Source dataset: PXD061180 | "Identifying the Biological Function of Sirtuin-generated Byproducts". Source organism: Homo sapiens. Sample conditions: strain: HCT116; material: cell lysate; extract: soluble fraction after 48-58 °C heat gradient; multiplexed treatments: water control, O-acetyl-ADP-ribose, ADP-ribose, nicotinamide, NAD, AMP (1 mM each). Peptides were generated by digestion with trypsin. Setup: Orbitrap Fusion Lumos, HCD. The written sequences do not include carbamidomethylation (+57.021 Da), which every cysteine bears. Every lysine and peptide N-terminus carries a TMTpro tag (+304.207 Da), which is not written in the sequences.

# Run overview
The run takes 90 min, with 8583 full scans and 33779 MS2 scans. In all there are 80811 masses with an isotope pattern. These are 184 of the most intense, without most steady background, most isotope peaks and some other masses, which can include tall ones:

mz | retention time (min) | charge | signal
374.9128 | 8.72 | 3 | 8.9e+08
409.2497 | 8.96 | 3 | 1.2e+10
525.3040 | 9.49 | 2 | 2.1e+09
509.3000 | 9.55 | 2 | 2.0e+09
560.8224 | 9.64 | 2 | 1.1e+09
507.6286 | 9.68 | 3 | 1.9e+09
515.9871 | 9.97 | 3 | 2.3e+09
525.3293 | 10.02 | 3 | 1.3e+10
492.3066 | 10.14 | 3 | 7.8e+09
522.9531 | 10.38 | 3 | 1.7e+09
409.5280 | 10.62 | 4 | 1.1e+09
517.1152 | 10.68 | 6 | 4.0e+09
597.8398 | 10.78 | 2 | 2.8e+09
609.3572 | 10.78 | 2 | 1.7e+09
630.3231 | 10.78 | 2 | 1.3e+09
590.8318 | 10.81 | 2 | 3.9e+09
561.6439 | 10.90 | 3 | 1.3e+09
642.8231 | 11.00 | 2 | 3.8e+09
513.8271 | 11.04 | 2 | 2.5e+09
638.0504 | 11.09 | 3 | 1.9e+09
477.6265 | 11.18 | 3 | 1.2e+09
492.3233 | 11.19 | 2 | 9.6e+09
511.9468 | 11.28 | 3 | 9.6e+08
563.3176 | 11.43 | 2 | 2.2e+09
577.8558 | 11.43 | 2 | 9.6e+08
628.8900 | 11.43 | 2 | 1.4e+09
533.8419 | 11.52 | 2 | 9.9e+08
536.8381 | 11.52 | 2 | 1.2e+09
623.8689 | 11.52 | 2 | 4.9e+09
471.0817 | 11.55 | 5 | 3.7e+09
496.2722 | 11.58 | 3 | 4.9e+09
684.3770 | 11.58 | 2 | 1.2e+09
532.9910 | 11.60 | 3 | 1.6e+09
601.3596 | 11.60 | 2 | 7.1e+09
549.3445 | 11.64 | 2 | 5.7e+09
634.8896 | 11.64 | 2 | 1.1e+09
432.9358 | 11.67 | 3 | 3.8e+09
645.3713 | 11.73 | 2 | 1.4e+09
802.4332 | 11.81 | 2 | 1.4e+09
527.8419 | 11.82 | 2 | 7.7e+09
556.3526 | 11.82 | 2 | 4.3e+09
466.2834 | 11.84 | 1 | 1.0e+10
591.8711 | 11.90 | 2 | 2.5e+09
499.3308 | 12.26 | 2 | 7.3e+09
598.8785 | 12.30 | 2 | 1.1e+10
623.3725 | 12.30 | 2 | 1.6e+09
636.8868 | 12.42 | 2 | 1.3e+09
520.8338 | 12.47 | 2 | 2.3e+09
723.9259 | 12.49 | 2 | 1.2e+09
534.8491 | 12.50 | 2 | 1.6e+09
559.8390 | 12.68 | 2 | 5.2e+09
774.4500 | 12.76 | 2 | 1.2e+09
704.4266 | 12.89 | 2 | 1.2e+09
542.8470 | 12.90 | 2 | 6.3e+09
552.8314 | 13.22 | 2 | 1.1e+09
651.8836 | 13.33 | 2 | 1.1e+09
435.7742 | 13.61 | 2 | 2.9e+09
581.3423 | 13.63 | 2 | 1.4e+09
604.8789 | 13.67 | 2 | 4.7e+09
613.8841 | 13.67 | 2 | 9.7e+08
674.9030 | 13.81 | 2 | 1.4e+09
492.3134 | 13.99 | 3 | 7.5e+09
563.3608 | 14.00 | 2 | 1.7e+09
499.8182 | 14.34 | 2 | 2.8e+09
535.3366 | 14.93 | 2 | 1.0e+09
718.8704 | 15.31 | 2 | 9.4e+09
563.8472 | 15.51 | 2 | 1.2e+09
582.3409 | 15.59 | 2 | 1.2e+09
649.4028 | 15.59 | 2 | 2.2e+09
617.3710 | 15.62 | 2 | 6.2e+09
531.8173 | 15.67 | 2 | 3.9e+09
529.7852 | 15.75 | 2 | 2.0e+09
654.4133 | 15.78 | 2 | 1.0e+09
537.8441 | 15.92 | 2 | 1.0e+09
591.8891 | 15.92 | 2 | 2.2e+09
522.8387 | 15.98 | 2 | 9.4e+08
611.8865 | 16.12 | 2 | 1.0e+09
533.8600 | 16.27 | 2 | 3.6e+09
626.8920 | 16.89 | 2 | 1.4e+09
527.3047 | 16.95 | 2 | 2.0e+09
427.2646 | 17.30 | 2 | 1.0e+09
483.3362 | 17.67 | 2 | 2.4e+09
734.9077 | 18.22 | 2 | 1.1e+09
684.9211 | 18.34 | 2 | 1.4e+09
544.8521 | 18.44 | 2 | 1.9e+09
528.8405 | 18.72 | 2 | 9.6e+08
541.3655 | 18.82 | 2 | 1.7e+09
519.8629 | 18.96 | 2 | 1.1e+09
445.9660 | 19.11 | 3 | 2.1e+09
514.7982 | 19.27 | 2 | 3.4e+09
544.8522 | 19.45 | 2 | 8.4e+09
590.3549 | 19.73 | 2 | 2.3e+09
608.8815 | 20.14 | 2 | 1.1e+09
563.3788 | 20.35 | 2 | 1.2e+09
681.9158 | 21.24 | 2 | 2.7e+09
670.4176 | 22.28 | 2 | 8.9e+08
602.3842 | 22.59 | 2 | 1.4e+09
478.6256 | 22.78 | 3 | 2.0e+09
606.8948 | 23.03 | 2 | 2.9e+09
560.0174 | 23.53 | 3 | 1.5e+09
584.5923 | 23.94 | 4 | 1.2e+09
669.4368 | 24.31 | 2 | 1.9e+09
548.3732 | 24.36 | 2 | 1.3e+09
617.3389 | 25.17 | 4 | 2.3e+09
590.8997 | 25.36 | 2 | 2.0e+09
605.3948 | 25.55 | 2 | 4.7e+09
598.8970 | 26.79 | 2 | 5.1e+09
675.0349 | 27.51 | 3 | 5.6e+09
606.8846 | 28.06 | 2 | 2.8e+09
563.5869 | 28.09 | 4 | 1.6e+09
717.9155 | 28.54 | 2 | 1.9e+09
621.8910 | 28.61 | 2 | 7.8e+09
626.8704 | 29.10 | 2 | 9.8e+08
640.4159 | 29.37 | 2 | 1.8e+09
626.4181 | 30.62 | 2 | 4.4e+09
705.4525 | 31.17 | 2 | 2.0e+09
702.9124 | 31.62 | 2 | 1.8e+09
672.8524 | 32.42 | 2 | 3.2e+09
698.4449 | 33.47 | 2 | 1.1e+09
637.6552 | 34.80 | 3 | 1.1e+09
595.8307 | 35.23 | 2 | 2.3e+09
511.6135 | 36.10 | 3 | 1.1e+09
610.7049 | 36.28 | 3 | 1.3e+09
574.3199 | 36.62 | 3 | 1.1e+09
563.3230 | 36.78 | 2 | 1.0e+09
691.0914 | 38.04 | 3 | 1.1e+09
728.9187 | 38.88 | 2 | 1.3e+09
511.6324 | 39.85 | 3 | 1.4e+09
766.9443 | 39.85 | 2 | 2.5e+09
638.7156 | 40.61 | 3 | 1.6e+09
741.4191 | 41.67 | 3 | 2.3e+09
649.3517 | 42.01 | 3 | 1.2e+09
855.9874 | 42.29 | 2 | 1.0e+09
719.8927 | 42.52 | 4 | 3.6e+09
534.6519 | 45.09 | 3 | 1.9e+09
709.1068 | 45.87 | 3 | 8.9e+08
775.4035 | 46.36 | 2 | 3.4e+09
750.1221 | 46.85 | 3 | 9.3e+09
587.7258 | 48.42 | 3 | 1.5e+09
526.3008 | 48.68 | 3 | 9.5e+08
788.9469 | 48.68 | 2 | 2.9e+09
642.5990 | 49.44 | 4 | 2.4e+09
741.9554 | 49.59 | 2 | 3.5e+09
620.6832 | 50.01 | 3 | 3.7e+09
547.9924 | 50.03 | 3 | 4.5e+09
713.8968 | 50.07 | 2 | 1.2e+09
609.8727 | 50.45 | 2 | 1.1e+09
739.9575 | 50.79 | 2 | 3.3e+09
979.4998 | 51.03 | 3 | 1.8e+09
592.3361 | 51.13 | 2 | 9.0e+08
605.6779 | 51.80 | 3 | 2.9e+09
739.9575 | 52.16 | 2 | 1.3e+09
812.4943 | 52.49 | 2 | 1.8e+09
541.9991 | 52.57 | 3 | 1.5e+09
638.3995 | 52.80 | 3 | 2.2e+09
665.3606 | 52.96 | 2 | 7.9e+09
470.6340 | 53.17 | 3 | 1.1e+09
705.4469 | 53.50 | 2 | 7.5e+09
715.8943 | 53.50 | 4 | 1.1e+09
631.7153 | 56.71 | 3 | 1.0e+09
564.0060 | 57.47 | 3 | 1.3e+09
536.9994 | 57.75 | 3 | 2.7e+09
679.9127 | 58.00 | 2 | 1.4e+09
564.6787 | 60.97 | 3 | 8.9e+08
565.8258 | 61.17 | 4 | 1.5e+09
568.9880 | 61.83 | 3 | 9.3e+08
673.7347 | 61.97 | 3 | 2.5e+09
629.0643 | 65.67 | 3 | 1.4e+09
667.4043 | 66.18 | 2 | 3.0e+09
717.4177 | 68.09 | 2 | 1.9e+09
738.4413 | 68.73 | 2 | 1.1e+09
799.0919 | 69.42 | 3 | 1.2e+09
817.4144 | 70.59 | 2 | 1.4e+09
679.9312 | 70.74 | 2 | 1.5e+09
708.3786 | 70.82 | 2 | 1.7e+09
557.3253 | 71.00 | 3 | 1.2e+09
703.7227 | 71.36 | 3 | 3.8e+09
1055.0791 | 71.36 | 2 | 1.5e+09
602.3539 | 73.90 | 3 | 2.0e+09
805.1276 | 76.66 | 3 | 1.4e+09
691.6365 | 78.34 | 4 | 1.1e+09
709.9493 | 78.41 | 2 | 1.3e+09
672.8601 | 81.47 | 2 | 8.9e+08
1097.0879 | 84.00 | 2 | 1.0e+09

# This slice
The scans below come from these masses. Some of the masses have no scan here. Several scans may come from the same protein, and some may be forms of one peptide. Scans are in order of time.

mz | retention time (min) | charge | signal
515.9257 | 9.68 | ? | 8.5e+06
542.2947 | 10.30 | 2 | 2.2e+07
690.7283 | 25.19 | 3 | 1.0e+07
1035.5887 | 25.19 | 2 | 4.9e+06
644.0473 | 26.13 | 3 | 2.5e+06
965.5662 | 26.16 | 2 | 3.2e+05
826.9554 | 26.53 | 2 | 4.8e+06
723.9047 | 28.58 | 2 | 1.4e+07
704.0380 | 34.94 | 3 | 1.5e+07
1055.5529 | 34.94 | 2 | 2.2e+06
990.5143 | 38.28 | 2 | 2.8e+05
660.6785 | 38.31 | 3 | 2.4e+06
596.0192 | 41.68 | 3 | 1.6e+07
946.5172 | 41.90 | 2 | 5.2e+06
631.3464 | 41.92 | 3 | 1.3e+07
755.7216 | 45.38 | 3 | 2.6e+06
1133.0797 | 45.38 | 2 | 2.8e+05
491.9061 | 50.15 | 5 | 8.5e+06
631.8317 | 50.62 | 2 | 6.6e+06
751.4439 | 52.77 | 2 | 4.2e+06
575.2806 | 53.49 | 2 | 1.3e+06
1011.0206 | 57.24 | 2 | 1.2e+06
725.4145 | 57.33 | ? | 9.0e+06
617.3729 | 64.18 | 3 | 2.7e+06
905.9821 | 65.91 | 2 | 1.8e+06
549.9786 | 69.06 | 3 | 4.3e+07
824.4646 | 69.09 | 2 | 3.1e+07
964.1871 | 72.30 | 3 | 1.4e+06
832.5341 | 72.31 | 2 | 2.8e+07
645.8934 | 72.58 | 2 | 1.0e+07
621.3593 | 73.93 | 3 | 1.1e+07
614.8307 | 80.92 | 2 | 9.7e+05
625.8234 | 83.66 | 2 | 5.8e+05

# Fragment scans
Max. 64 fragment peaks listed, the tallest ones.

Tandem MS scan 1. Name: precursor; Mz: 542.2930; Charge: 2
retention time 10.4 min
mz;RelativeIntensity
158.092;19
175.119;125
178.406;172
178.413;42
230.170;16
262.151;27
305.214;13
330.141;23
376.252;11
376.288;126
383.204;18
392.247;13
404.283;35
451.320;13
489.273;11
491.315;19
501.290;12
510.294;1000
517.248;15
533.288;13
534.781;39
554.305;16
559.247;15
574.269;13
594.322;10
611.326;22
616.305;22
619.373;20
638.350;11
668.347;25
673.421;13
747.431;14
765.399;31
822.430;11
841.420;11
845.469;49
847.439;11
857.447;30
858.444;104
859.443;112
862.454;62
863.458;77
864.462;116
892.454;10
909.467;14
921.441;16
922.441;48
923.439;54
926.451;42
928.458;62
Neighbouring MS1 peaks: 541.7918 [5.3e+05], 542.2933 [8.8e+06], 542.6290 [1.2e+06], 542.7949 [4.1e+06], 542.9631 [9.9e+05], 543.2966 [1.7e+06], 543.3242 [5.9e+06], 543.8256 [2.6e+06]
Proposed sequence: VM(ox)SVGDR
Match probability: 90%
Protein: Ras-related protein Rab-24 (RAB24, Q969Q5)
Peak annotations:
* 175.119 = y1
* 404.283 = b1
* 638.350 = b3
* 909.467 = b6
* 158.092 = y1-NH3
* 330.141 = y3-NH3
* 616.305 = y6-CH4SO
* 673.421 = b4-CH4SO
* 845.469 = b6-CH4SO
* 376.288 = a1
* 510.294 = prec-CH4SO++
* 533.288 = prec-H2O++
* 305.214 = tag ion

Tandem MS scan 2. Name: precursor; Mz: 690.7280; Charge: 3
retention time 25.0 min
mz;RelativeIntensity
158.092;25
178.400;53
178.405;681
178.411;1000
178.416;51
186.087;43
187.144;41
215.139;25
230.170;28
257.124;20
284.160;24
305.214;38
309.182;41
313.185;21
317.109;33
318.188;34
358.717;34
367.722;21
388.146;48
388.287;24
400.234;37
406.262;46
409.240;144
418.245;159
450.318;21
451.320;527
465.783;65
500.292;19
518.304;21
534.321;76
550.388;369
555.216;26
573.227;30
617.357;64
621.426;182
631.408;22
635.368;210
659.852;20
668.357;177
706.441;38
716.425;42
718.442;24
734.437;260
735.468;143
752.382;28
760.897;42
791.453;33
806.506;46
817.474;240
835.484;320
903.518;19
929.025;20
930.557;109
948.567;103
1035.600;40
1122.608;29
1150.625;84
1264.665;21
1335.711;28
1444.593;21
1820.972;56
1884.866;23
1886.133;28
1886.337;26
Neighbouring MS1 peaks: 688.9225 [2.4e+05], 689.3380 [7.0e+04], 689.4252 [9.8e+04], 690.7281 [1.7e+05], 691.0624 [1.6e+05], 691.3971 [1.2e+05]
Proposed sequence: TQTVTISDNANAVK
Match probability: 99%
Protein: Protein 4.1 (EPB41, P11171)
Peak annotations:
* 451.320 = y1
* 550.388 = y2
* 621.426 = y3
* 735.468 = y4
* 806.506 = y5
* 1122.608 = y8
* 406.262 = b1
* 534.321 = b2
* 635.368 = b3
* 734.437 = b4
* 835.484 = b5
* 948.567 = b6
* 1035.600 = b7
* 1150.625 = b8
* 1264.665 = b9
* 1335.711 = b10
* 718.442 = y4-NH3
* 903.518 = y6-NH3
* 617.357 = b3-H2O
* 716.425 = b4-H2O
* 817.474 = b5-H2O
* 930.557 = b6-H2O
* 706.441 = a4
* 158.092 = int NA-CO
* 186.087 = int NA
* 187.144 = int TI-CO
* 215.139 = int TI
* 257.124 = int ANA
* 317.109 = int SDN
* 388.146 = int SDNA
* 305.214 = tag ion

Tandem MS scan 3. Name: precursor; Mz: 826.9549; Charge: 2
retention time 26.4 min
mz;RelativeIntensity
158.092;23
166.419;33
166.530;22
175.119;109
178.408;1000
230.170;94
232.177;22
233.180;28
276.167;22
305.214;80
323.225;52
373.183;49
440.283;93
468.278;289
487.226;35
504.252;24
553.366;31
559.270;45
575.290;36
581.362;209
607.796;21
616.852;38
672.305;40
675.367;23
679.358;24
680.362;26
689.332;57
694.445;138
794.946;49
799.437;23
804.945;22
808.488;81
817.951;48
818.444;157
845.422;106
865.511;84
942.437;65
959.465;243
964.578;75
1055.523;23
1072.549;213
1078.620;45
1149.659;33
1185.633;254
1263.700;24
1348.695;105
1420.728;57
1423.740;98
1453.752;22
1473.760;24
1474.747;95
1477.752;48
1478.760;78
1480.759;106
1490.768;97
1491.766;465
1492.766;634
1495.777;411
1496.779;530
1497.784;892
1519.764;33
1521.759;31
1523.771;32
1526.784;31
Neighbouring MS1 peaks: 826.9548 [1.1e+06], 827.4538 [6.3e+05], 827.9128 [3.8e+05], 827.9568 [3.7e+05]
Proposed sequence: YLINGVNANNTR
Match probability: 99%
Protein: Structural maintenance of chromosomes protein 2 (SMC2, O95347)
Peak annotations:
* 175.119 = y1
* 276.167 = y2
* 504.252 = y4
* 575.290 = y5
* 689.332 = y6
* 845.422 = y8
* 959.465 = y9
* 1072.549 = y10
* 1185.633 = y11
* 468.278 = b1
* 581.362 = b2
* 694.445 = b3
* 808.488 = b4
* 865.511 = b5
* 964.578 = b6
* 1078.620 = b7
* 1149.659 = b8
* 1263.700 = b9
* 158.092 = y1-NH3
* 373.183 = y3-NH3
* 487.226 = y4-NH3
* 672.305 = y6-NH3
* 942.437 = y9-NH3
* 1055.523 = y10-NH3
* 440.283 = a1
* 553.366 = a2
* 817.951 = prec-H2O++
* 818.444 = prec-NH3++
* 305.214 = tag ion

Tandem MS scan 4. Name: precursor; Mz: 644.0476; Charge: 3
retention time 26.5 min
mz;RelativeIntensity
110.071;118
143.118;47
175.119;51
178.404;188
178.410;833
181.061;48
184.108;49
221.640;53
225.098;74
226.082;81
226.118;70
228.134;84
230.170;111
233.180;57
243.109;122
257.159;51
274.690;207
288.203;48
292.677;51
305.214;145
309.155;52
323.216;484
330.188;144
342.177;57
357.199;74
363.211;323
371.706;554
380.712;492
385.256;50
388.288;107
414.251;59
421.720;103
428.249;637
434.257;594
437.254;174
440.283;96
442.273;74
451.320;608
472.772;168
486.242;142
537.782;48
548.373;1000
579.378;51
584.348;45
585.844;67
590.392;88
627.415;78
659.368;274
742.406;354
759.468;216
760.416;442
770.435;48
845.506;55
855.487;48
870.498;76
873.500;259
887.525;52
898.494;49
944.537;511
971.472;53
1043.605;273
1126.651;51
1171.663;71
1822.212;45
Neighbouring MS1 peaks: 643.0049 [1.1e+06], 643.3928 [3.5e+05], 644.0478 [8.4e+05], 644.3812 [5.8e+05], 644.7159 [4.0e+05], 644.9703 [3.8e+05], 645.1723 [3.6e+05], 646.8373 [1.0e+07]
Proposed sequence: EPQTLAVQNPPK
Match probability: 99%
Protein: Glutamate-rich protein 1 (ERICH1, Q86X53)
Peak annotations:
* 451.320 = y1
* 548.373 = y2
* 274.690 = y2++
* 323.216 = y3++
* 759.468 = y4
* 887.525 = y5
* 434.257 = b1
* 659.368 = b3
* 760.416 = b4
* 873.500 = b5
* 944.537 = b6
* 1043.605 = b7
* 1171.663 = b8
* 627.415 = y3-H2O
* 870.498 = y5-NH3
* 742.406 = b4-H2O
* 855.487 = b5-H2O
* 845.506 = a5
* 226.118 = int PQ
* 228.134 = int VQ
* 243.109 = int QN
* 309.155 = int NPP
* 342.177 = int VQN
* 305.214 = tag ion

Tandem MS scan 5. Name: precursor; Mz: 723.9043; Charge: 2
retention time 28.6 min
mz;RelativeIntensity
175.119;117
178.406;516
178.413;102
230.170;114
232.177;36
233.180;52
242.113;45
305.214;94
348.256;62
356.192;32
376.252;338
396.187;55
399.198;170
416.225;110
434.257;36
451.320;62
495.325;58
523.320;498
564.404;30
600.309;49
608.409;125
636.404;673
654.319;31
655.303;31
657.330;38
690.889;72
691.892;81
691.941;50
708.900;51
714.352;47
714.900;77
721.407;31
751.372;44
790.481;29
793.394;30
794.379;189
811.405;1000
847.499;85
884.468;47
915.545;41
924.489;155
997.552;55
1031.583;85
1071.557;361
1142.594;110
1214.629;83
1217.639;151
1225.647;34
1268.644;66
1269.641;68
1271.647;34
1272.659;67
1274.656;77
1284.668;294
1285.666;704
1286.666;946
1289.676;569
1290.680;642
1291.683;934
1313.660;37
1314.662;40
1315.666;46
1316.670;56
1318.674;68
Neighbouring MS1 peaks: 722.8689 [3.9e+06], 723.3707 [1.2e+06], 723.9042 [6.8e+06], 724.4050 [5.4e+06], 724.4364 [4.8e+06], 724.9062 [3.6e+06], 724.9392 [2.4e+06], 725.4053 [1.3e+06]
Proposed sequence: AFIPGGPSPGSR
Match probability: 99%
Protein: Putative phospholipase B-like 2 (PLBD2, Q8NHP8)
Peak annotations:
* 175.119 = y1
* 416.225 = y4
* 600.309 = y6
* 657.330 = y7
* 714.352 = y8
* 811.405 = y9
* 924.489 = y10
* 1071.557 = y11
* 376.252 = b1
* 523.320 = b2
* 636.404 = b3
* 790.481 = b5
* 847.499 = b6
* 1031.583 = b8
* 399.198 = y4-NH3
* 793.394 = y9-H2O
* 794.379 = y9-NH3
* 348.256 = a1
* 495.325 = a2
* 608.409 = a3
* 714.900 = prec-H2O++
* 242.113 = int GPS
* 396.187 = int PGGPS
* 305.214 = tag ion

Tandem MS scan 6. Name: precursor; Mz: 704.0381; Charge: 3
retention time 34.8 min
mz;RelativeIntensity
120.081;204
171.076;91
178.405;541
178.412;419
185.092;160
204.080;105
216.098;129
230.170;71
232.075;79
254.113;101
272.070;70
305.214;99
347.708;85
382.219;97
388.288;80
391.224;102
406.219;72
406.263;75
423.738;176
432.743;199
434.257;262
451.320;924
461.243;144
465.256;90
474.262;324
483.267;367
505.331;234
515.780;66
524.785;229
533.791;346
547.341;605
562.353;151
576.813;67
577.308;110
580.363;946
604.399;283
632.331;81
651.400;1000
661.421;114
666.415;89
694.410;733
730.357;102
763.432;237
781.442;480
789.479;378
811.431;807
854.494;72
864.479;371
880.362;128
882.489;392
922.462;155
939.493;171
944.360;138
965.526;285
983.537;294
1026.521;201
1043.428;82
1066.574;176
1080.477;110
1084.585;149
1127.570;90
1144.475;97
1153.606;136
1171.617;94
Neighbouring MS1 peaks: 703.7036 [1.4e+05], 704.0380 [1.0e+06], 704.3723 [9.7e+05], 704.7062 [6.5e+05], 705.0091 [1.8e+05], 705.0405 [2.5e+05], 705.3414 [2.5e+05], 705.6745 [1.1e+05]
Proposed sequence: ELFSTTTSQCAEK
Match probability: 99%
Protein: WD repeat-containing protein 91 (WDR91, A4D1P6)
Peak annotations:
* 451.320 = y1
* 580.363 = y2
* 651.400 = y3
* 811.431 = y4
* 406.219 = y4++
* 939.493 = y5
* 1026.521 = y6
* 1127.570 = y7
* 434.257 = b1
* 547.341 = b2
* 694.410 = b3
* 781.442 = b4
* 882.489 = b5
* 983.537 = b6
* 1084.585 = b7
* 1171.617 = b8
* 562.353 = y2-H2O
* 922.462 = y5-NH3
* 461.243 = y5-H2O++
* 763.432 = b4-H2O
* 864.479 = b5-H2O
* 965.526 = b6-H2O
* 1066.574 = b7-H2O
* 1153.606 = b8-H2O
* 406.263 = a1
* 666.415 = a3
* 854.494 = a5
* 204.080 = int CA-CO
* 216.098 = int SQ
* 232.075 = int CA
* 120.081 = immonium F
* 305.214 = tag ion

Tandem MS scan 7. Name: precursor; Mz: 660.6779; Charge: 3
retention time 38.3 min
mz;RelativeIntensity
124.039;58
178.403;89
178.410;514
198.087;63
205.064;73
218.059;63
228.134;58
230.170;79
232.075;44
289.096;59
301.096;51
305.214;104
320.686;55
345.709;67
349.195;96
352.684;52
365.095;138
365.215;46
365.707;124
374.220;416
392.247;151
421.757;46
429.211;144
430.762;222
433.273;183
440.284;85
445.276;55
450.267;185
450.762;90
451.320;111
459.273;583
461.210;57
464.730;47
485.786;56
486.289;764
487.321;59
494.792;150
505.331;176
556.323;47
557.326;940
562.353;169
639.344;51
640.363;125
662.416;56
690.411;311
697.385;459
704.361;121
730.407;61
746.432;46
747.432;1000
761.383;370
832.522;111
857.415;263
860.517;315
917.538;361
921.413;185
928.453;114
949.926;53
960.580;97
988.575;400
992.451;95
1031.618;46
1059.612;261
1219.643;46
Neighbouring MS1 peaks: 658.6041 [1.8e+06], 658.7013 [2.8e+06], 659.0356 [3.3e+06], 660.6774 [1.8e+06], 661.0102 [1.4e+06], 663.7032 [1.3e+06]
Proposed sequence: VQSQLQAM(ox)QENVER
Match probability: 90%
Protein: Laminin subunit alpha-5 (LAMA5, O15230)
Peak annotations:
* 921.413 = y7
* 461.210 = y7++
* 992.451 = y8
* 747.432 = b4
* 860.517 = b5
* 988.575 = b6
* 1059.612 = b7
* 857.415 = y7-CH4SO
* 429.211 = y7-CH4SO++
* 928.453 = y8-CH4SO
* 730.407 = b4-NH3
* 832.522 = a5
* 960.580 = a6
* 1031.618 = a7
* 639.344 = prec-CH4SO+++
* 305.214 = tag ion

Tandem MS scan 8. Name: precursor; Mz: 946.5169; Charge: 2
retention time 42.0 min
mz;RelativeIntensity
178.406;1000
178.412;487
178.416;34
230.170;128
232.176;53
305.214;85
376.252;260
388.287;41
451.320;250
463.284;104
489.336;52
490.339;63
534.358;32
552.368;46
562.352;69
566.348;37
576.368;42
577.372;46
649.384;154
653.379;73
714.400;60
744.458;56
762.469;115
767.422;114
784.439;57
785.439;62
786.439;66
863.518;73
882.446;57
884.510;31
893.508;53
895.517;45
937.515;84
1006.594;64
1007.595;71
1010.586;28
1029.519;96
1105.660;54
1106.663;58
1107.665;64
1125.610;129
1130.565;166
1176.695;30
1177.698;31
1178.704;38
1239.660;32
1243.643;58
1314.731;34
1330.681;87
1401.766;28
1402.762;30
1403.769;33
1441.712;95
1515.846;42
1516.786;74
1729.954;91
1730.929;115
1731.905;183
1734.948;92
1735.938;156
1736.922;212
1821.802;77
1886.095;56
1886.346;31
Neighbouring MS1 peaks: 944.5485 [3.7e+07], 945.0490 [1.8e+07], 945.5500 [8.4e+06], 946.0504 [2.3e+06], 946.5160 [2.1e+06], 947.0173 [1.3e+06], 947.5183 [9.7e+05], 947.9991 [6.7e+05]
Proposed sequence: ASVSITFDNSDK
Match probability: 99%
Protein: Structural maintenance of chromosomes protein 2 (SMC2, O95347)
Peak annotations:
* 451.320 = y1
* 566.348 = y2
* 653.379 = y3
* 767.422 = y4
* 882.446 = y5
* 1029.519 = y6
* 1130.565 = y7
* 1243.643 = y8
* 1330.681 = y9
* 1516.786 = y11
* 376.252 = b1
* 463.284 = b2
* 562.352 = b3
* 649.384 = b4
* 762.469 = b5
* 863.518 = b6
* 1010.586 = b7
* 1125.610 = b8
* 1239.660 = b9
* 1441.712 = b11
* 744.458 = b5-H2O
* 534.358 = a3
* 937.515 = prec-H2O++
* 305.214 = tag ion

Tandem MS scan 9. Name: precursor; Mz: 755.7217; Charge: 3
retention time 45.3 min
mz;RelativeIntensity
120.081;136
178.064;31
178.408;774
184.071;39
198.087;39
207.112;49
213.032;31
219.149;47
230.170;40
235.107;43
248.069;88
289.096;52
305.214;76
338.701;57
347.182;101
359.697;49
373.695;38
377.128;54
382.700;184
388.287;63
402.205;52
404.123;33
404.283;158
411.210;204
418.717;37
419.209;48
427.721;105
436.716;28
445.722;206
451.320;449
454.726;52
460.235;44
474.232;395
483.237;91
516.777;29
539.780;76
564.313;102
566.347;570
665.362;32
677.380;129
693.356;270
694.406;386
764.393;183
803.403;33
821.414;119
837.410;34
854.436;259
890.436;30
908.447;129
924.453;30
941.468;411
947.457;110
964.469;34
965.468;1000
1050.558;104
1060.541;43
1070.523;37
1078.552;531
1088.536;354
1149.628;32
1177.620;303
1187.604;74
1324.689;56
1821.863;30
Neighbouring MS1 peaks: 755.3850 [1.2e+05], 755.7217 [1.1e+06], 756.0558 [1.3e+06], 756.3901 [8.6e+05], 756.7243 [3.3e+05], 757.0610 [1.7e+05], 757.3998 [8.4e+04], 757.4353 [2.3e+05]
Proposed sequence: VCEAGSGLVFSCQDK
Match probability: 99%
Protein: Tumor necrosis factor receptor superfamily member 16 (NGFR, P08138)
Peak annotations:
* 451.320 = y1
* 566.347 = y2
* 694.406 = y3
* 854.436 = y4
* 427.721 = y4++
* 941.468 = y5
* 1088.536 = y6
* 1187.604 = y7
* 404.283 = b1
* 564.313 = b2
* 693.356 = b3
* 764.393 = b4
* 821.414 = b5
* 908.447 = b6
* 965.468 = b7
* 1078.552 = b8
* 1177.620 = b9
* 1324.689 = b10
* 677.380 = y3-NH3
* 338.701 = y3-H2O++
* 837.410 = y4-NH3
* 418.717 = y4-H2O++
* 419.209 = y4-NH3++
* 1070.523 = y6-H2O
* 803.403 = b5-H2O
* 890.436 = b6-H2O
* 947.457 = b7-H2O
* 1060.541 = b8-H2O
* 665.362 = a3
* 1050.558 = a8
* 1149.628 = a9
* 207.112 = int FS-CO
* 235.107 = int FS
* 248.069 = int SC
* 289.096 = int CQ
* 404.123 = int CQD
* 120.081 = immonium F
* 305.214 = tag ion

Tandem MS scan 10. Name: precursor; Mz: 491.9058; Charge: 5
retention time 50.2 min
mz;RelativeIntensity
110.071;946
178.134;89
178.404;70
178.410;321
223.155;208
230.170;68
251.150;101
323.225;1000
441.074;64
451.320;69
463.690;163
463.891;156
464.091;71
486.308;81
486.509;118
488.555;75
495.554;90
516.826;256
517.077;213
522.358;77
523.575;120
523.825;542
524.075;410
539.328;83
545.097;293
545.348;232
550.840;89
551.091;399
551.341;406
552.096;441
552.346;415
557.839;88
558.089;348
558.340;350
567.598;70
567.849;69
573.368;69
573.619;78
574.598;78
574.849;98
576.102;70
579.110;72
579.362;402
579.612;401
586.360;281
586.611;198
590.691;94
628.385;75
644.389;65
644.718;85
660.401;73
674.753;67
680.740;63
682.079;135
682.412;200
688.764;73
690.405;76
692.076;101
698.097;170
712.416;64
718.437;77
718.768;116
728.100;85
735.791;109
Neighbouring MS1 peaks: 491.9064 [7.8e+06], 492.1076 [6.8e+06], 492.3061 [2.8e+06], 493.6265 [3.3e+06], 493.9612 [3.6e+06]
Proposed sequence: none found

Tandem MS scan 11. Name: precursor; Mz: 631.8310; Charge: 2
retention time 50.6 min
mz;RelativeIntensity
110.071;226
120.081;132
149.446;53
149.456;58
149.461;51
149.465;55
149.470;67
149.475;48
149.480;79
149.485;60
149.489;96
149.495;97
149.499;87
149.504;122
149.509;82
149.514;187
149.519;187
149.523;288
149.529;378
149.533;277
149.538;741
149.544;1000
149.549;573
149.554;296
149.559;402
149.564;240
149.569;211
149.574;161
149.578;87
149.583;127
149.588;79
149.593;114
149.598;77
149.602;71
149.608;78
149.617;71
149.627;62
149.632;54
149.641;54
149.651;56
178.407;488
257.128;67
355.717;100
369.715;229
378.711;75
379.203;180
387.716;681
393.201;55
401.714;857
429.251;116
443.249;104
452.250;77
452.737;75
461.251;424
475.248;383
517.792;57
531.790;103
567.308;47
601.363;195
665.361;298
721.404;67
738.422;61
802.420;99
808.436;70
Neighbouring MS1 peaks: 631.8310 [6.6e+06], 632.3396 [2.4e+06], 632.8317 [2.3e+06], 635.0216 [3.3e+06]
Proposed sequence: no peptide assigned

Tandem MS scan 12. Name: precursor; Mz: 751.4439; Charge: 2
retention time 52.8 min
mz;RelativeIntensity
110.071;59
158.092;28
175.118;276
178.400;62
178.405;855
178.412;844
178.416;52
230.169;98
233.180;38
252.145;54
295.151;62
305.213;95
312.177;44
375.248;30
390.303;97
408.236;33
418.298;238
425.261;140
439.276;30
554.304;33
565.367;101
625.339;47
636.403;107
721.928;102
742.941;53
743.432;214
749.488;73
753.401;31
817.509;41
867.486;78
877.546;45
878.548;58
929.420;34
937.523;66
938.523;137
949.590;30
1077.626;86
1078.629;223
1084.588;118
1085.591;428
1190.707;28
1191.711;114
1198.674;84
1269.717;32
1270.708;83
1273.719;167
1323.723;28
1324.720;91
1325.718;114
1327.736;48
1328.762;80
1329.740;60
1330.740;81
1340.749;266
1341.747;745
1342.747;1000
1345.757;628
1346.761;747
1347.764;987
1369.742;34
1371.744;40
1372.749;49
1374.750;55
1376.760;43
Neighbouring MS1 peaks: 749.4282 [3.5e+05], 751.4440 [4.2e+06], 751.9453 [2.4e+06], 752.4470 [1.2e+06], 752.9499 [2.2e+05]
Proposed sequence: LFALQAEIHR
Match probability: 99%
Protein: WD repeat-containing protein 91 (WDR91, A4D1P6)
Peak annotations:
* 175.118 = y1
* 312.177 = y2
* 425.261 = y3
* 554.304 = y4
* 625.339 = y5
* 753.401 = y6
* 937.523 = y8
* 1084.588 = y9
* 418.298 = b1
* 565.367 = b2
* 636.403 = b3
* 749.488 = b4
* 877.546 = b5
* 1077.626 = b7
* 1190.707 = b8
* 158.092 = y1-NH3
* 295.151 = y2-NH3
* 408.236 = y3-NH3
* 390.303 = a1
* 110.071 = immonium H
* 305.213 = tag ion

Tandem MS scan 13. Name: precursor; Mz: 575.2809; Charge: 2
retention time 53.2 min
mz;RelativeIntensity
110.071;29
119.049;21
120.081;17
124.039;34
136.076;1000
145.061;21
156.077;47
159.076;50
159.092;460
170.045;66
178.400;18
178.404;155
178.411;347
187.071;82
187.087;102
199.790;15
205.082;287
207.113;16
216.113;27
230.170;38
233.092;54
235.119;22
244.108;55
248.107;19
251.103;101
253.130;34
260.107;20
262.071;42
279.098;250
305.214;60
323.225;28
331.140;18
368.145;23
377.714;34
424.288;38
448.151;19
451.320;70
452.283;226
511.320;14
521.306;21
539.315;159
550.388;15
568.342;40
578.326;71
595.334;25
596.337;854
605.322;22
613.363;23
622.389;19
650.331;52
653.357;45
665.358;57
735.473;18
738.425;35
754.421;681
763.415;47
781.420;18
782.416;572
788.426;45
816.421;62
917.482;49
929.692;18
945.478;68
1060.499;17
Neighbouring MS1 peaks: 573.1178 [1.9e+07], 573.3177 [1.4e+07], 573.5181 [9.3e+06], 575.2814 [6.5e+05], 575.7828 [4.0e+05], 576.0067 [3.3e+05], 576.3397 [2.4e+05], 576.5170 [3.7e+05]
Proposed sequence: FSGWYDA
Match probability: 98%
Protein: Phosphoglycerate mutase 1 (PGAM1, P18669)
Peak annotations:
* 205.082 = y2
* 368.145 = y3
* 452.283 = b1
* 539.315 = b2
* 596.337 = b3
* 782.416 = b4
* 945.478 = b5
* 1060.499 = b6
* 187.071 = y2-H2O
* 521.306 = b2-H2O
* 578.326 = b3-H2O
* 424.288 = a1
* 511.320 = a2
* 568.342 = a3
* 754.421 = a4
* 917.482 = a5
* 145.061 = int SG
* 216.113 = int GW-CO
* 244.108 = int GW
* 251.103 = int YD-CO
* 279.098 = int YD
* 331.140 = int SGW
* 120.081 = immonium F
* 136.076 = immonium Y
* 159.092 = immonium W
* 305.214 = tag ion

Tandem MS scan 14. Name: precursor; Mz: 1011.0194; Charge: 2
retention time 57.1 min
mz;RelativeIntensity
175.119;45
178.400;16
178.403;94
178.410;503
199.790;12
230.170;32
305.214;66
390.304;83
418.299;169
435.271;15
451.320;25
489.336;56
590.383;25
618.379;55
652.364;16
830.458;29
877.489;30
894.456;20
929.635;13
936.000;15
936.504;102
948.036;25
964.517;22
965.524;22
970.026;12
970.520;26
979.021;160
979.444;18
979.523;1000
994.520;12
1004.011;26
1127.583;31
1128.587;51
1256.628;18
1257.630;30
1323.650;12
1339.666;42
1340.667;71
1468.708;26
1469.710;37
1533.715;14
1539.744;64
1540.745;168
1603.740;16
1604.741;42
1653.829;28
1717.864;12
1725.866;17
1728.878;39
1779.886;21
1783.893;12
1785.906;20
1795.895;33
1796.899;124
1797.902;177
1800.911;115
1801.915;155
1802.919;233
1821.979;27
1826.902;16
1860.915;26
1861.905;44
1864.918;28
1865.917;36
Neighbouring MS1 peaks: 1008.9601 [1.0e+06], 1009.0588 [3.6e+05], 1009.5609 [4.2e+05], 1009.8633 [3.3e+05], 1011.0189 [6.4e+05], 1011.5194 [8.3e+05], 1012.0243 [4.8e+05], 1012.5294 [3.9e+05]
Proposed sequence: IAEM(ox)EYSGANSIFLR
Match probability: 90%
Protein: Bystin (BYSL, Q13895)
Peak annotations:
* 175.119 = y1
* 435.271 = y3
* 877.489 = y8
* 964.517 = y9
* 1127.583 = y10
* 1256.628 = y11
* 1603.740 = y14
* 418.299 = b1
* 489.336 = b2
* 618.379 = b3
* 894.456 = b5
* 1339.666 = y12-CH4SO
* 1468.708 = y13-CH4SO
* 1539.744 = y14-CH4SO
* 830.458 = b5-CH4SO
* 390.304 = a1
* 590.383 = a3
* 979.021 = prec-CH4SO++
* 305.214 = tag ion
* 965.524 = y9 13C
* 1469.710 = y13-CH4SO 13C

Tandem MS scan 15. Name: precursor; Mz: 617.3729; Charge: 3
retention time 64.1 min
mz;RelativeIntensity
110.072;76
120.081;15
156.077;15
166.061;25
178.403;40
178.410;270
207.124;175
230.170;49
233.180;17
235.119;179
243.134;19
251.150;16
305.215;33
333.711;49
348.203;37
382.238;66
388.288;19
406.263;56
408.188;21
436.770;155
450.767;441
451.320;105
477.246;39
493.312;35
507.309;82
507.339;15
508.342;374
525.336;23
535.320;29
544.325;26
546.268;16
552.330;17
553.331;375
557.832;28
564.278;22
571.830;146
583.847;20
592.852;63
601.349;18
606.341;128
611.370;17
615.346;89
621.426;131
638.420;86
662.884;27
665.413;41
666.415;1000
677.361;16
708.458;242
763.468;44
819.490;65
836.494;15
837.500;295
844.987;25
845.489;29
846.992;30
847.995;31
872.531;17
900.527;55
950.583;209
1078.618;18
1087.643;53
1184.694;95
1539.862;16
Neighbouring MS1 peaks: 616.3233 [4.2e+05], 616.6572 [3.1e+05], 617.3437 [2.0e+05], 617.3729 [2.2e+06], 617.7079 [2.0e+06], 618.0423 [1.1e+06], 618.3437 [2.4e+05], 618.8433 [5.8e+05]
Proposed sequence: TFIPHLESLGK
Match probability: 99%
Protein: Dimethyladenosine transferase 2, mitochondrial (TFB2M, Q9H5Q4)
Peak annotations:
* 451.320 = y1
* 508.342 = y2
* 621.426 = y3
* 708.458 = y4
* 837.500 = y5
* 950.583 = y6
* 1087.643 = y7
* 544.325 = y7++
* 1184.694 = y8
* 592.852 = y8++
* 406.263 = b1
* 553.331 = b2
* 666.415 = b3
* 763.468 = b4
* 900.527 = b5
* 450.767 = b5++
* 507.309 = b6++
* 571.830 = b7++
* 615.346 = b8++
* 819.490 = y5-H2O
* 583.847 = y8-H2O++
* 535.320 = b2-H2O
* 606.341 = b8-H2O++
* 662.884 = b9-H2O++
* 525.336 = a2
* 638.420 = a3
* 872.531 = a5
* 611.370 = prec-H2O+++
* 207.124 = int PH-CO
* 235.119 = int PH
* 243.134 = int LE
* 251.150 = int HL
* 348.203 = int IPH
* 477.246 = int PHLE
* 564.278 = int PHLES
* 677.361 = int PHLESL
* 110.072 = immonium H
* 120.081 = immonium F
* 305.215 = tag ion

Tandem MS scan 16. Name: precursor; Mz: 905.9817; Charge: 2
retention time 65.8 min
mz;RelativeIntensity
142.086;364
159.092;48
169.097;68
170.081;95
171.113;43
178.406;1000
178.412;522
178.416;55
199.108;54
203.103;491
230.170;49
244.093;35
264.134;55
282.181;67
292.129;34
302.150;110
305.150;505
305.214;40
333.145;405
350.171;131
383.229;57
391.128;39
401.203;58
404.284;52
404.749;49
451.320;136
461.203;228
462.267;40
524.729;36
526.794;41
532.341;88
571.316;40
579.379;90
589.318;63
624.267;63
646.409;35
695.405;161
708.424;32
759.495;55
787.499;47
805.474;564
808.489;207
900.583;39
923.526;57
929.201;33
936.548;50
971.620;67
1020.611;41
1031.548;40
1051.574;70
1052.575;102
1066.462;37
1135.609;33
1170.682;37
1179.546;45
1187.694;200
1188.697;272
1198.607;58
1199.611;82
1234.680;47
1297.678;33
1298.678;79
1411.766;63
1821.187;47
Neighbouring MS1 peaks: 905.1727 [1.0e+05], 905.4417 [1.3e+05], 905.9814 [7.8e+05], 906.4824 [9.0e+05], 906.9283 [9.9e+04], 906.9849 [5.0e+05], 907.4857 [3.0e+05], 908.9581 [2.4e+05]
Proposed sequence: VQYIQDM(ox)VLPTPS
Match probability: 99%
Protein: Serine/threonine-protein phosphatase 4 regulatory subunit 3A (PPP4R3A, Q6IN85)
Peak annotations:
* 203.103 = y2
* 401.203 = y4
* 404.284 = b1
* 532.341 = b2
* 695.405 = b3
* 808.489 = b4
* 936.548 = b5
* 1051.574 = b6
* 1198.607 = b7
* 1297.678 = b8
* 305.214 = tag ion
* 1199.611 = b7 13C

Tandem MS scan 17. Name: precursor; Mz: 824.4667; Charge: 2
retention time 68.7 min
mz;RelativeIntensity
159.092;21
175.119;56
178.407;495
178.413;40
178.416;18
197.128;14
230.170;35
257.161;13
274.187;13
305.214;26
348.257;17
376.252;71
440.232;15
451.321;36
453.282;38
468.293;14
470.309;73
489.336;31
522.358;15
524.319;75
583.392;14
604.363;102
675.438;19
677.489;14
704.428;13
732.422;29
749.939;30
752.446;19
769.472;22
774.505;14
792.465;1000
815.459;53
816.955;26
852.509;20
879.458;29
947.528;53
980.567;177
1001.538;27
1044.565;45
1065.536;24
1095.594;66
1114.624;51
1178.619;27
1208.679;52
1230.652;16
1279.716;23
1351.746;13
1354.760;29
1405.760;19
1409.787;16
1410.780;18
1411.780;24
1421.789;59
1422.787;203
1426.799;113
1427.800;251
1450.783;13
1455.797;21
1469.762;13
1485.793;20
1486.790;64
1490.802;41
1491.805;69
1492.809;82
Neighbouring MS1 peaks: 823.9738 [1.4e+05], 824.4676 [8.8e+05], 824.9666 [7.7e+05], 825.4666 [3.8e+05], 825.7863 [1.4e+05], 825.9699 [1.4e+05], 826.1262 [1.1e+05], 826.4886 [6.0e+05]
Proposed sequence: AIDQM(ox)WLPVVR
Match probability: 99%
Protein: Phosphoglycerate mutase 1 (PGAM1, P18669) (or a close relative)
Peak annotations:
* 175.119 = y1
* 274.187 = y2
* 470.309 = y4
* 583.392 = y5
* 769.472 = y6
* 1044.565 = y8
* 376.252 = b1
* 489.336 = b2
* 604.363 = b3
* 732.422 = b4
* 879.458 = b5
* 1065.536 = b6
* 1178.619 = b7
* 257.161 = y2-NH3
* 453.282 = y4-NH3
* 752.446 = y6-NH3
* 852.509 = y7-CH4SO
* 980.567 = y8-CH4SO
* 1095.594 = y9-CH4SO
* 1208.679 = y10-CH4SO
* 1001.538 = b6-CH4SO
* 1114.624 = b7-CH4SO
* 1455.797 = b10-H2O
* 348.257 = a1
* 704.428 = a4
* 792.465 = prec-CH4SO++
* 815.459 = prec-H2O++
* 159.092 = immonium W
* 305.214 = tag ion

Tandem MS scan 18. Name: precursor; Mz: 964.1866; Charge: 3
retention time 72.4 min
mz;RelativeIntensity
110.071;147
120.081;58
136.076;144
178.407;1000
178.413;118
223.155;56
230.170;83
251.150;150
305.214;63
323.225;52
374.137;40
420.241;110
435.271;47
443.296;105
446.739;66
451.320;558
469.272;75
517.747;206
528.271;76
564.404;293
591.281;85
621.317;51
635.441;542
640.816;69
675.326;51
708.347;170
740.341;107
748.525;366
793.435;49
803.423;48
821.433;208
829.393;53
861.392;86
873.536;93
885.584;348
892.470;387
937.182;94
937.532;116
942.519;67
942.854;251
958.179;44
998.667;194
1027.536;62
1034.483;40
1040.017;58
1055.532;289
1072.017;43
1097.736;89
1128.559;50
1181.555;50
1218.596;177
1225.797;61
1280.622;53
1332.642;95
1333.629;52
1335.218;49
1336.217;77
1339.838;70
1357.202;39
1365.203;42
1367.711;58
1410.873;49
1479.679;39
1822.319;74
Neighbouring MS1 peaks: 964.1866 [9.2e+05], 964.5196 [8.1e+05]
Proposed sequence: DSNSLAYYNM(ox)ANGAVIHLALK via the M+1 peak
Match probability: 99%
Protein: Splicing factor 3A subunit 1 (SF3A1, Q15459)
Peak annotations:
* 451.320 = y1
* 564.404 = y2
* 635.441 = y3
* 748.525 = y4
* 885.584 = y5
* 443.296 = y5++
* 998.667 = y6
* 1097.736 = y7
* 1225.797 = y9
* 1339.838 = y10
* 1410.873 = y11
* 420.241 = b1
* 621.317 = b3
* 708.347 = b4
* 821.433 = b5
* 892.470 = b6
* 1055.532 = b7
* 1218.596 = b8
* 1332.642 = b9
* 1479.679 = b10
* 803.423 = b5-H2O
* 793.435 = a5
* 1027.536 = a7
* 942.519 = prec-CH4SO+++
* 958.179 = prec-NH3+++
* 223.155 = int IH-CO
* 251.150 = int IH
* 435.271 = int IHLA
* 110.071 = immonium H
* 136.076 = immonium Y
* 305.214 = tag ion
* 942.854 = prec-CH4SO+++ 13C

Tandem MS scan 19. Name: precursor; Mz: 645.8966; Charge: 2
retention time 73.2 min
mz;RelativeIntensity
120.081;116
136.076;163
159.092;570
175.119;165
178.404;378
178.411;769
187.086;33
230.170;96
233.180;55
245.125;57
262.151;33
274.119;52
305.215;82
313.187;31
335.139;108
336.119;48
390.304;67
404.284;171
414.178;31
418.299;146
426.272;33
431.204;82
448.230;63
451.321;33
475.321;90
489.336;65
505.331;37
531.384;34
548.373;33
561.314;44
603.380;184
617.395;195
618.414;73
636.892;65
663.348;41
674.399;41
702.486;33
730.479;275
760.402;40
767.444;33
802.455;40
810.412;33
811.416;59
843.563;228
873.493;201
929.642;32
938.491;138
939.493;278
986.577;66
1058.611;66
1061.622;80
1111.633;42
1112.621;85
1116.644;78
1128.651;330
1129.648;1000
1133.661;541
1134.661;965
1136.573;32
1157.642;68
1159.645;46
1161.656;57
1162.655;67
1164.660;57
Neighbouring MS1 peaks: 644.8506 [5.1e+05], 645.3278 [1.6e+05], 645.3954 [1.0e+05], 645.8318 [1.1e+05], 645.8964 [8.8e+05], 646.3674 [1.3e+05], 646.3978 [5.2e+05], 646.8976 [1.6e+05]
Proposed sequence: LAQLIWSR
Match probability: 99%
Protein: Citrate synthase, mitochondrial (CS, O75390)
Peak annotations:
* 175.119 = y1
* 262.151 = y2
* 448.230 = y3
* 561.314 = y4
* 674.399 = y5
* 802.455 = y6
* 873.493 = y7
* 418.299 = b1
* 489.336 = b2
* 617.395 = b3
* 730.479 = b4
* 843.563 = b5
* 245.125 = y2-NH3
* 431.204 = y3-NH3
* 390.304 = a1
* 702.486 = a4
* 636.892 = prec-H2O++
* 313.187 = int AQL
* 426.272 = int AQLI
* 159.092 = immonium W
* 305.215 = tag ion

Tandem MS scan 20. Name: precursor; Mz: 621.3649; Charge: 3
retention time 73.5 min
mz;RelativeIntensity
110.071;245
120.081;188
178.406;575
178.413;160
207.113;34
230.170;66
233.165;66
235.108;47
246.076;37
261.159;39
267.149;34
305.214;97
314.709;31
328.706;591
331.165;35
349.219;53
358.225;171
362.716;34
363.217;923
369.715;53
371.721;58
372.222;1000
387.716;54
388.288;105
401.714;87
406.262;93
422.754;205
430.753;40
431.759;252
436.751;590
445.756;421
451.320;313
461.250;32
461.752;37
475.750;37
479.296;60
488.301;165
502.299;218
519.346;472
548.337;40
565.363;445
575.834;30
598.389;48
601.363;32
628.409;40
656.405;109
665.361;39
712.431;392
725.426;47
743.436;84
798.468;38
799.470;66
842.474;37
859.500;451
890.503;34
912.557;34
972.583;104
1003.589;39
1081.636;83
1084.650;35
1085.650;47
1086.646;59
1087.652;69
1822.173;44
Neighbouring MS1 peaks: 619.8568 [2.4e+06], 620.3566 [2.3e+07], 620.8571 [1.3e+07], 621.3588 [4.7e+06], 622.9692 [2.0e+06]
Proposed sequence: TLHSFIFFNK
Match probability: 99%
Protein: Serine/threonine-protein phosphatase 4 regulatory subunit 3A (PPP4R3A, Q6IN85)
Peak annotations:
* 451.320 = y1
* 565.363 = y2
* 712.431 = y3
* 859.500 = y4
* 972.583 = y5
* 406.262 = b1
* 519.346 = b2
* 656.405 = b3
* 328.706 = b3++
* 743.436 = b4
* 372.222 = b4++
* 890.503 = b5
* 445.756 = b5++
* 1003.589 = b6
* 502.299 = b6++
* 575.834 = b7++
* 548.337 = y2-NH3
* 842.474 = y4-NH3
* 725.426 = b4-H2O
* 363.217 = b4-H2O++
* 436.751 = b5-H2O++
* 628.409 = a3
* 207.113 = int SF-CO
* 233.165 = int FI-CO
* 235.108 = int SF
* 261.159 = int FI
* 110.071 = immonium H
* 120.081 = immonium F
* 305.214 = tag ion

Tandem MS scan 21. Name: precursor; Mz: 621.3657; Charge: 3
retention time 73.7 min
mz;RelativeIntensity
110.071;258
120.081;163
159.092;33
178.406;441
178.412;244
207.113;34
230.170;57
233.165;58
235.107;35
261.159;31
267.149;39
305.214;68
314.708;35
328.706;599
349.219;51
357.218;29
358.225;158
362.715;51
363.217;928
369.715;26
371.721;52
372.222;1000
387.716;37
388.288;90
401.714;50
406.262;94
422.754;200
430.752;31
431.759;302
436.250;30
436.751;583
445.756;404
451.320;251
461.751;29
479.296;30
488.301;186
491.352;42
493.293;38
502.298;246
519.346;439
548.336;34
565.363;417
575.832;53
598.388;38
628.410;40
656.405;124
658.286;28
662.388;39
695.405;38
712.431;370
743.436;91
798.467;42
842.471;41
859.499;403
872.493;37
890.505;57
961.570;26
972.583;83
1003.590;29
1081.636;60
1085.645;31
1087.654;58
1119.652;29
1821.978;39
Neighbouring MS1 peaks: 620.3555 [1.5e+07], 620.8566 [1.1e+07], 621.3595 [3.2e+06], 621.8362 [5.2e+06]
The same precursor as scan 20 and at about the same time. The peaks in common include scan 20's b6, b6++, b7++, y1, y2, y3, y4 and y5.
Proposed sequence: TLHSFIFFNK
Match probability: 99%
Protein: Serine/threonine-protein phosphatase 4 regulatory subunit 3A (PPP4R3A, Q6IN85)
Peak annotations:
* 451.320 = y1
* 565.363 = y2
* 712.431 = y3
* 859.499 = y4
* 972.583 = y5
* 1119.652 = y6
* 406.262 = b1
* 519.346 = b2
* 656.405 = b3
* 328.706 = b3++
* 743.436 = b4
* 372.222 = b4++
* 890.505 = b5
* 445.756 = b5++
* 1003.590 = b6
* 502.298 = b6++
* 575.832 = b7++
* 548.336 = y2-NH3
* 695.405 = y3-NH3
* 842.471 = y4-NH3
* 363.217 = b4-H2O++
* 872.493 = b5-H2O
* 436.751 = b5-H2O++
* 493.293 = b6-H2O++
* 491.352 = a2
* 628.410 = a3
* 207.113 = int SF-CO
* 233.165 = int FI-CO
* 235.107 = int SF
* 261.159 = int FI
* 110.071 = immonium H
* 120.081 = immonium F
* 305.214 = tag ion

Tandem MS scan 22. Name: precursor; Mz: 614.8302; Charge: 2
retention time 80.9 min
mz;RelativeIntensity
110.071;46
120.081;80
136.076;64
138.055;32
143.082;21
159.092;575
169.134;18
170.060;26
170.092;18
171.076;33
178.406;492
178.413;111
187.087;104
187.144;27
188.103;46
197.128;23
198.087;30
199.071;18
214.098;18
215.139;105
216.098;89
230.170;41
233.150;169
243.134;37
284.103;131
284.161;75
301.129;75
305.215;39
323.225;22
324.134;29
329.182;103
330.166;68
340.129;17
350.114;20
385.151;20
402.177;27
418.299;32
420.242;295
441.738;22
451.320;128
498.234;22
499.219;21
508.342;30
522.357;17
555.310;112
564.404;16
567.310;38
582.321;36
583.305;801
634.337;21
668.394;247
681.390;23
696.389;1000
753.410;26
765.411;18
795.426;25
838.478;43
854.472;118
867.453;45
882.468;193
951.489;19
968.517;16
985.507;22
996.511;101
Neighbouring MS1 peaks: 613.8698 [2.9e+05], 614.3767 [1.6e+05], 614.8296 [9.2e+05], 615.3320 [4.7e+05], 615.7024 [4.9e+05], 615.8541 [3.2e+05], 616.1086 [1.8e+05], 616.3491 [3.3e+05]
Proposed sequence: DYIWNTL
Match probability: 90%
Protein: Citrate synthase, mitochondrial (CS, O75390)
Peak annotations:
* 233.150 = y2
* 420.242 = b1
* 583.305 = b2
* 696.389 = b3
* 882.468 = b4
* 996.511 = b5
* 215.139 = y2-H2O
* 329.182 = y3-H2O
* 330.166 = y3-NH3
* 555.310 = a2
* 668.394 = a3
* 854.472 = a4
* 968.517 = a5
* 188.103 = int NT-CO
* 198.087 = int NT-H2O
* 216.098 = int NT
* 301.129 = int WN
* 402.177 = int WNT
* 136.076 = immonium Y
* 159.092 = immonium W
* 305.215 = tag ion

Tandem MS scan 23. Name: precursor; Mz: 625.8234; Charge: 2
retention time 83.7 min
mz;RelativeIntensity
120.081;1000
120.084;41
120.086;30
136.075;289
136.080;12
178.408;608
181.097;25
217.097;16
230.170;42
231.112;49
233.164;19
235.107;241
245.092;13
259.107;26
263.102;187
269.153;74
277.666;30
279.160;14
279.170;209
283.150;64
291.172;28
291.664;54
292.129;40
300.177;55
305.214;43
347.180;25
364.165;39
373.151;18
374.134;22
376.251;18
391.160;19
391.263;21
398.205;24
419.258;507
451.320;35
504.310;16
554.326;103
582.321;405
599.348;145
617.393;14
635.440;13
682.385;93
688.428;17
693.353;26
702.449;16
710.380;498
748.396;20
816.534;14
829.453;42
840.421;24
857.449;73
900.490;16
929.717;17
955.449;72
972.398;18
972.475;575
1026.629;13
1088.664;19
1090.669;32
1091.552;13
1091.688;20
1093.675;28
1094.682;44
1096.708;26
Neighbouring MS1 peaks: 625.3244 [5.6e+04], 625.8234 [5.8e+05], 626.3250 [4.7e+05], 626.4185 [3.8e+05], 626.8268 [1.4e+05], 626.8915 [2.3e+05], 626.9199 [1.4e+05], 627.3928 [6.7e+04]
Proposed sequence: NYQFDFL
Match probability: 90%
Protein: Splicing factor 3A subunit 1 (SF3A1, Q15459)
Peak annotations:
* 279.170 = y2
* 419.258 = b1
* 582.321 = b2
* 710.380 = b3
* 857.449 = b4
* 972.475 = b5
* 693.353 = b3-NH3
* 840.421 = b4-NH3
* 955.449 = b5-NH3
* 391.263 = a1
* 554.326 = a2
* 682.385 = a3
* 829.453 = a4
* 235.107 = int FD-CO
* 263.102 = int FD
* 292.129 = int YQ
* 391.160 = int QFD
* 120.081 = immonium F
* 136.075 = immonium Y
* 305.214 = tag ion

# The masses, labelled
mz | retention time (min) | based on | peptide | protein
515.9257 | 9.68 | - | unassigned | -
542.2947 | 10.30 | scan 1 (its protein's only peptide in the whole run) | VM(ox)SVGDR | RAB24 (rests on one peptide)
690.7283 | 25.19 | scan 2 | TQTVTISDNANAVK | EPB41
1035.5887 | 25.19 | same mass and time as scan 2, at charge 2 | TQTVTISDNANAVK | EPB41
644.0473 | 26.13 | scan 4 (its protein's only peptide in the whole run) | EPQTLAVQNPPK | ERICH1 (rests on one peptide)
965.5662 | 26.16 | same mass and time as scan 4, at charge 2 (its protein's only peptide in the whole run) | EPQTLAVQNPPK | ERICH1 (rests on one peptide)
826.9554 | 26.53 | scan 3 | YLINGVNANNTR | SMC2
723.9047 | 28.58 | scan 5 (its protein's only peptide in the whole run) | AFIPGGPSPGSR | PLBD2 (rests on one peptide)
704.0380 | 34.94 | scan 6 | ELFSTTTSQCAEK | WDR91
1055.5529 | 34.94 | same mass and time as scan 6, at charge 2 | ELFSTTTSQCAEK | WDR91
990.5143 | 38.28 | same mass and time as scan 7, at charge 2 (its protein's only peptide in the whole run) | VQSQLQAM(ox)QENVER | LAMA5 (rests on one peptide)
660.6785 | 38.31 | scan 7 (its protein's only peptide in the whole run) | VQSQLQAM(ox)QENVER | LAMA5 (rests on one peptide)
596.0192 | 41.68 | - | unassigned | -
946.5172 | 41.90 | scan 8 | ASVSITFDNSDK | SMC2
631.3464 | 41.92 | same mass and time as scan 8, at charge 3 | ASVSITFDNSDK | SMC2
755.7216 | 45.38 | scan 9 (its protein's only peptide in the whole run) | VCEAGSGLVFSCQDK | NGFR (rests on one peptide)
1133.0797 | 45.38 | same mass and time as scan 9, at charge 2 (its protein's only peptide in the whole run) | VCEAGSGLVFSCQDK | NGFR (rests on one peptide)
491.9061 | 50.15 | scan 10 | unassigned | -
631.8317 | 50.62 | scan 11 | unassigned | -
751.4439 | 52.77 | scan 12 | LFALQAEIHR | WDR91
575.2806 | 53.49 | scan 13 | FSGWYDA | PGAM1
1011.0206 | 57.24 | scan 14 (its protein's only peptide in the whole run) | IAEM(ox)EYSGANSIFLR | BYSL (rests on one peptide)
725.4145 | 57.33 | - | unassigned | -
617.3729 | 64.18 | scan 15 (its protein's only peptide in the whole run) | TFIPHLESLGK | TFB2M (rests on one peptide)
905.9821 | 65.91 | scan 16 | VQYIQDM(ox)VLPTPS | PPP4R3A
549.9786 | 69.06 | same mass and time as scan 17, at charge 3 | AIDQM(ox)WLPVVR | PGAM1 (or a close relative)
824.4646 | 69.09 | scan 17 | AIDQM(ox)WLPVVR | PGAM1 (or a close relative)
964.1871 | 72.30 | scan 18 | DSNSLAYYNM(ox)ANGAVIHLALK via the M+1 peak | SF3A1
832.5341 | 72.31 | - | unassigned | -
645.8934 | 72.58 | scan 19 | LAQLIWSR | CS
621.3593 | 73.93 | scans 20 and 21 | TLHSFIFFNK | PPP4R3A
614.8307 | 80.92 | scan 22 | DYIWNTL | CS
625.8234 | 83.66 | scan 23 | NYQFDFL | SF3A1

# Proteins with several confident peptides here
- Scans 3 and 8: 2 peptides of Structural maintenance of chromosomes protein 2 (SMC2, O95347). These scans cover residues 77-88 and 115-126 of its 1197 residues.
- Scans 6 and 12: 2 peptides of WD repeat-containing protein 91 (WDR91, A4D1P6). These scans cover residues 199-208 and 342-354 of its 747 residues.
- Scans 13 and 17: 2 peptides of Phosphoglycerate mutase 1 (PGAM1, P18669). These scans cover residues 22-28 and 73-83 of its 254 residues. 1 of the peptides could also come from a close relative.
- Scans 16, 20 and 21: 2 peptides of Serine/threonine-protein phosphatase 4 regulatory subunit 3A (PPP4R3A, Q6IN85). These scans cover residues 267-279 and 288-297 of its 833 residues.
- Scans 18 and 23: 2 peptides of Splicing factor 3A subunit 1 (SF3A1, Q15459). These scans cover residues 192-198 and 766-786 of its 793 residues.
- Scans 19 and 22: 2 peptides of Citrate synthase, mitochondrial (CS, O75390). These scans cover residues 330-336 and 433-440 of its 466 residues.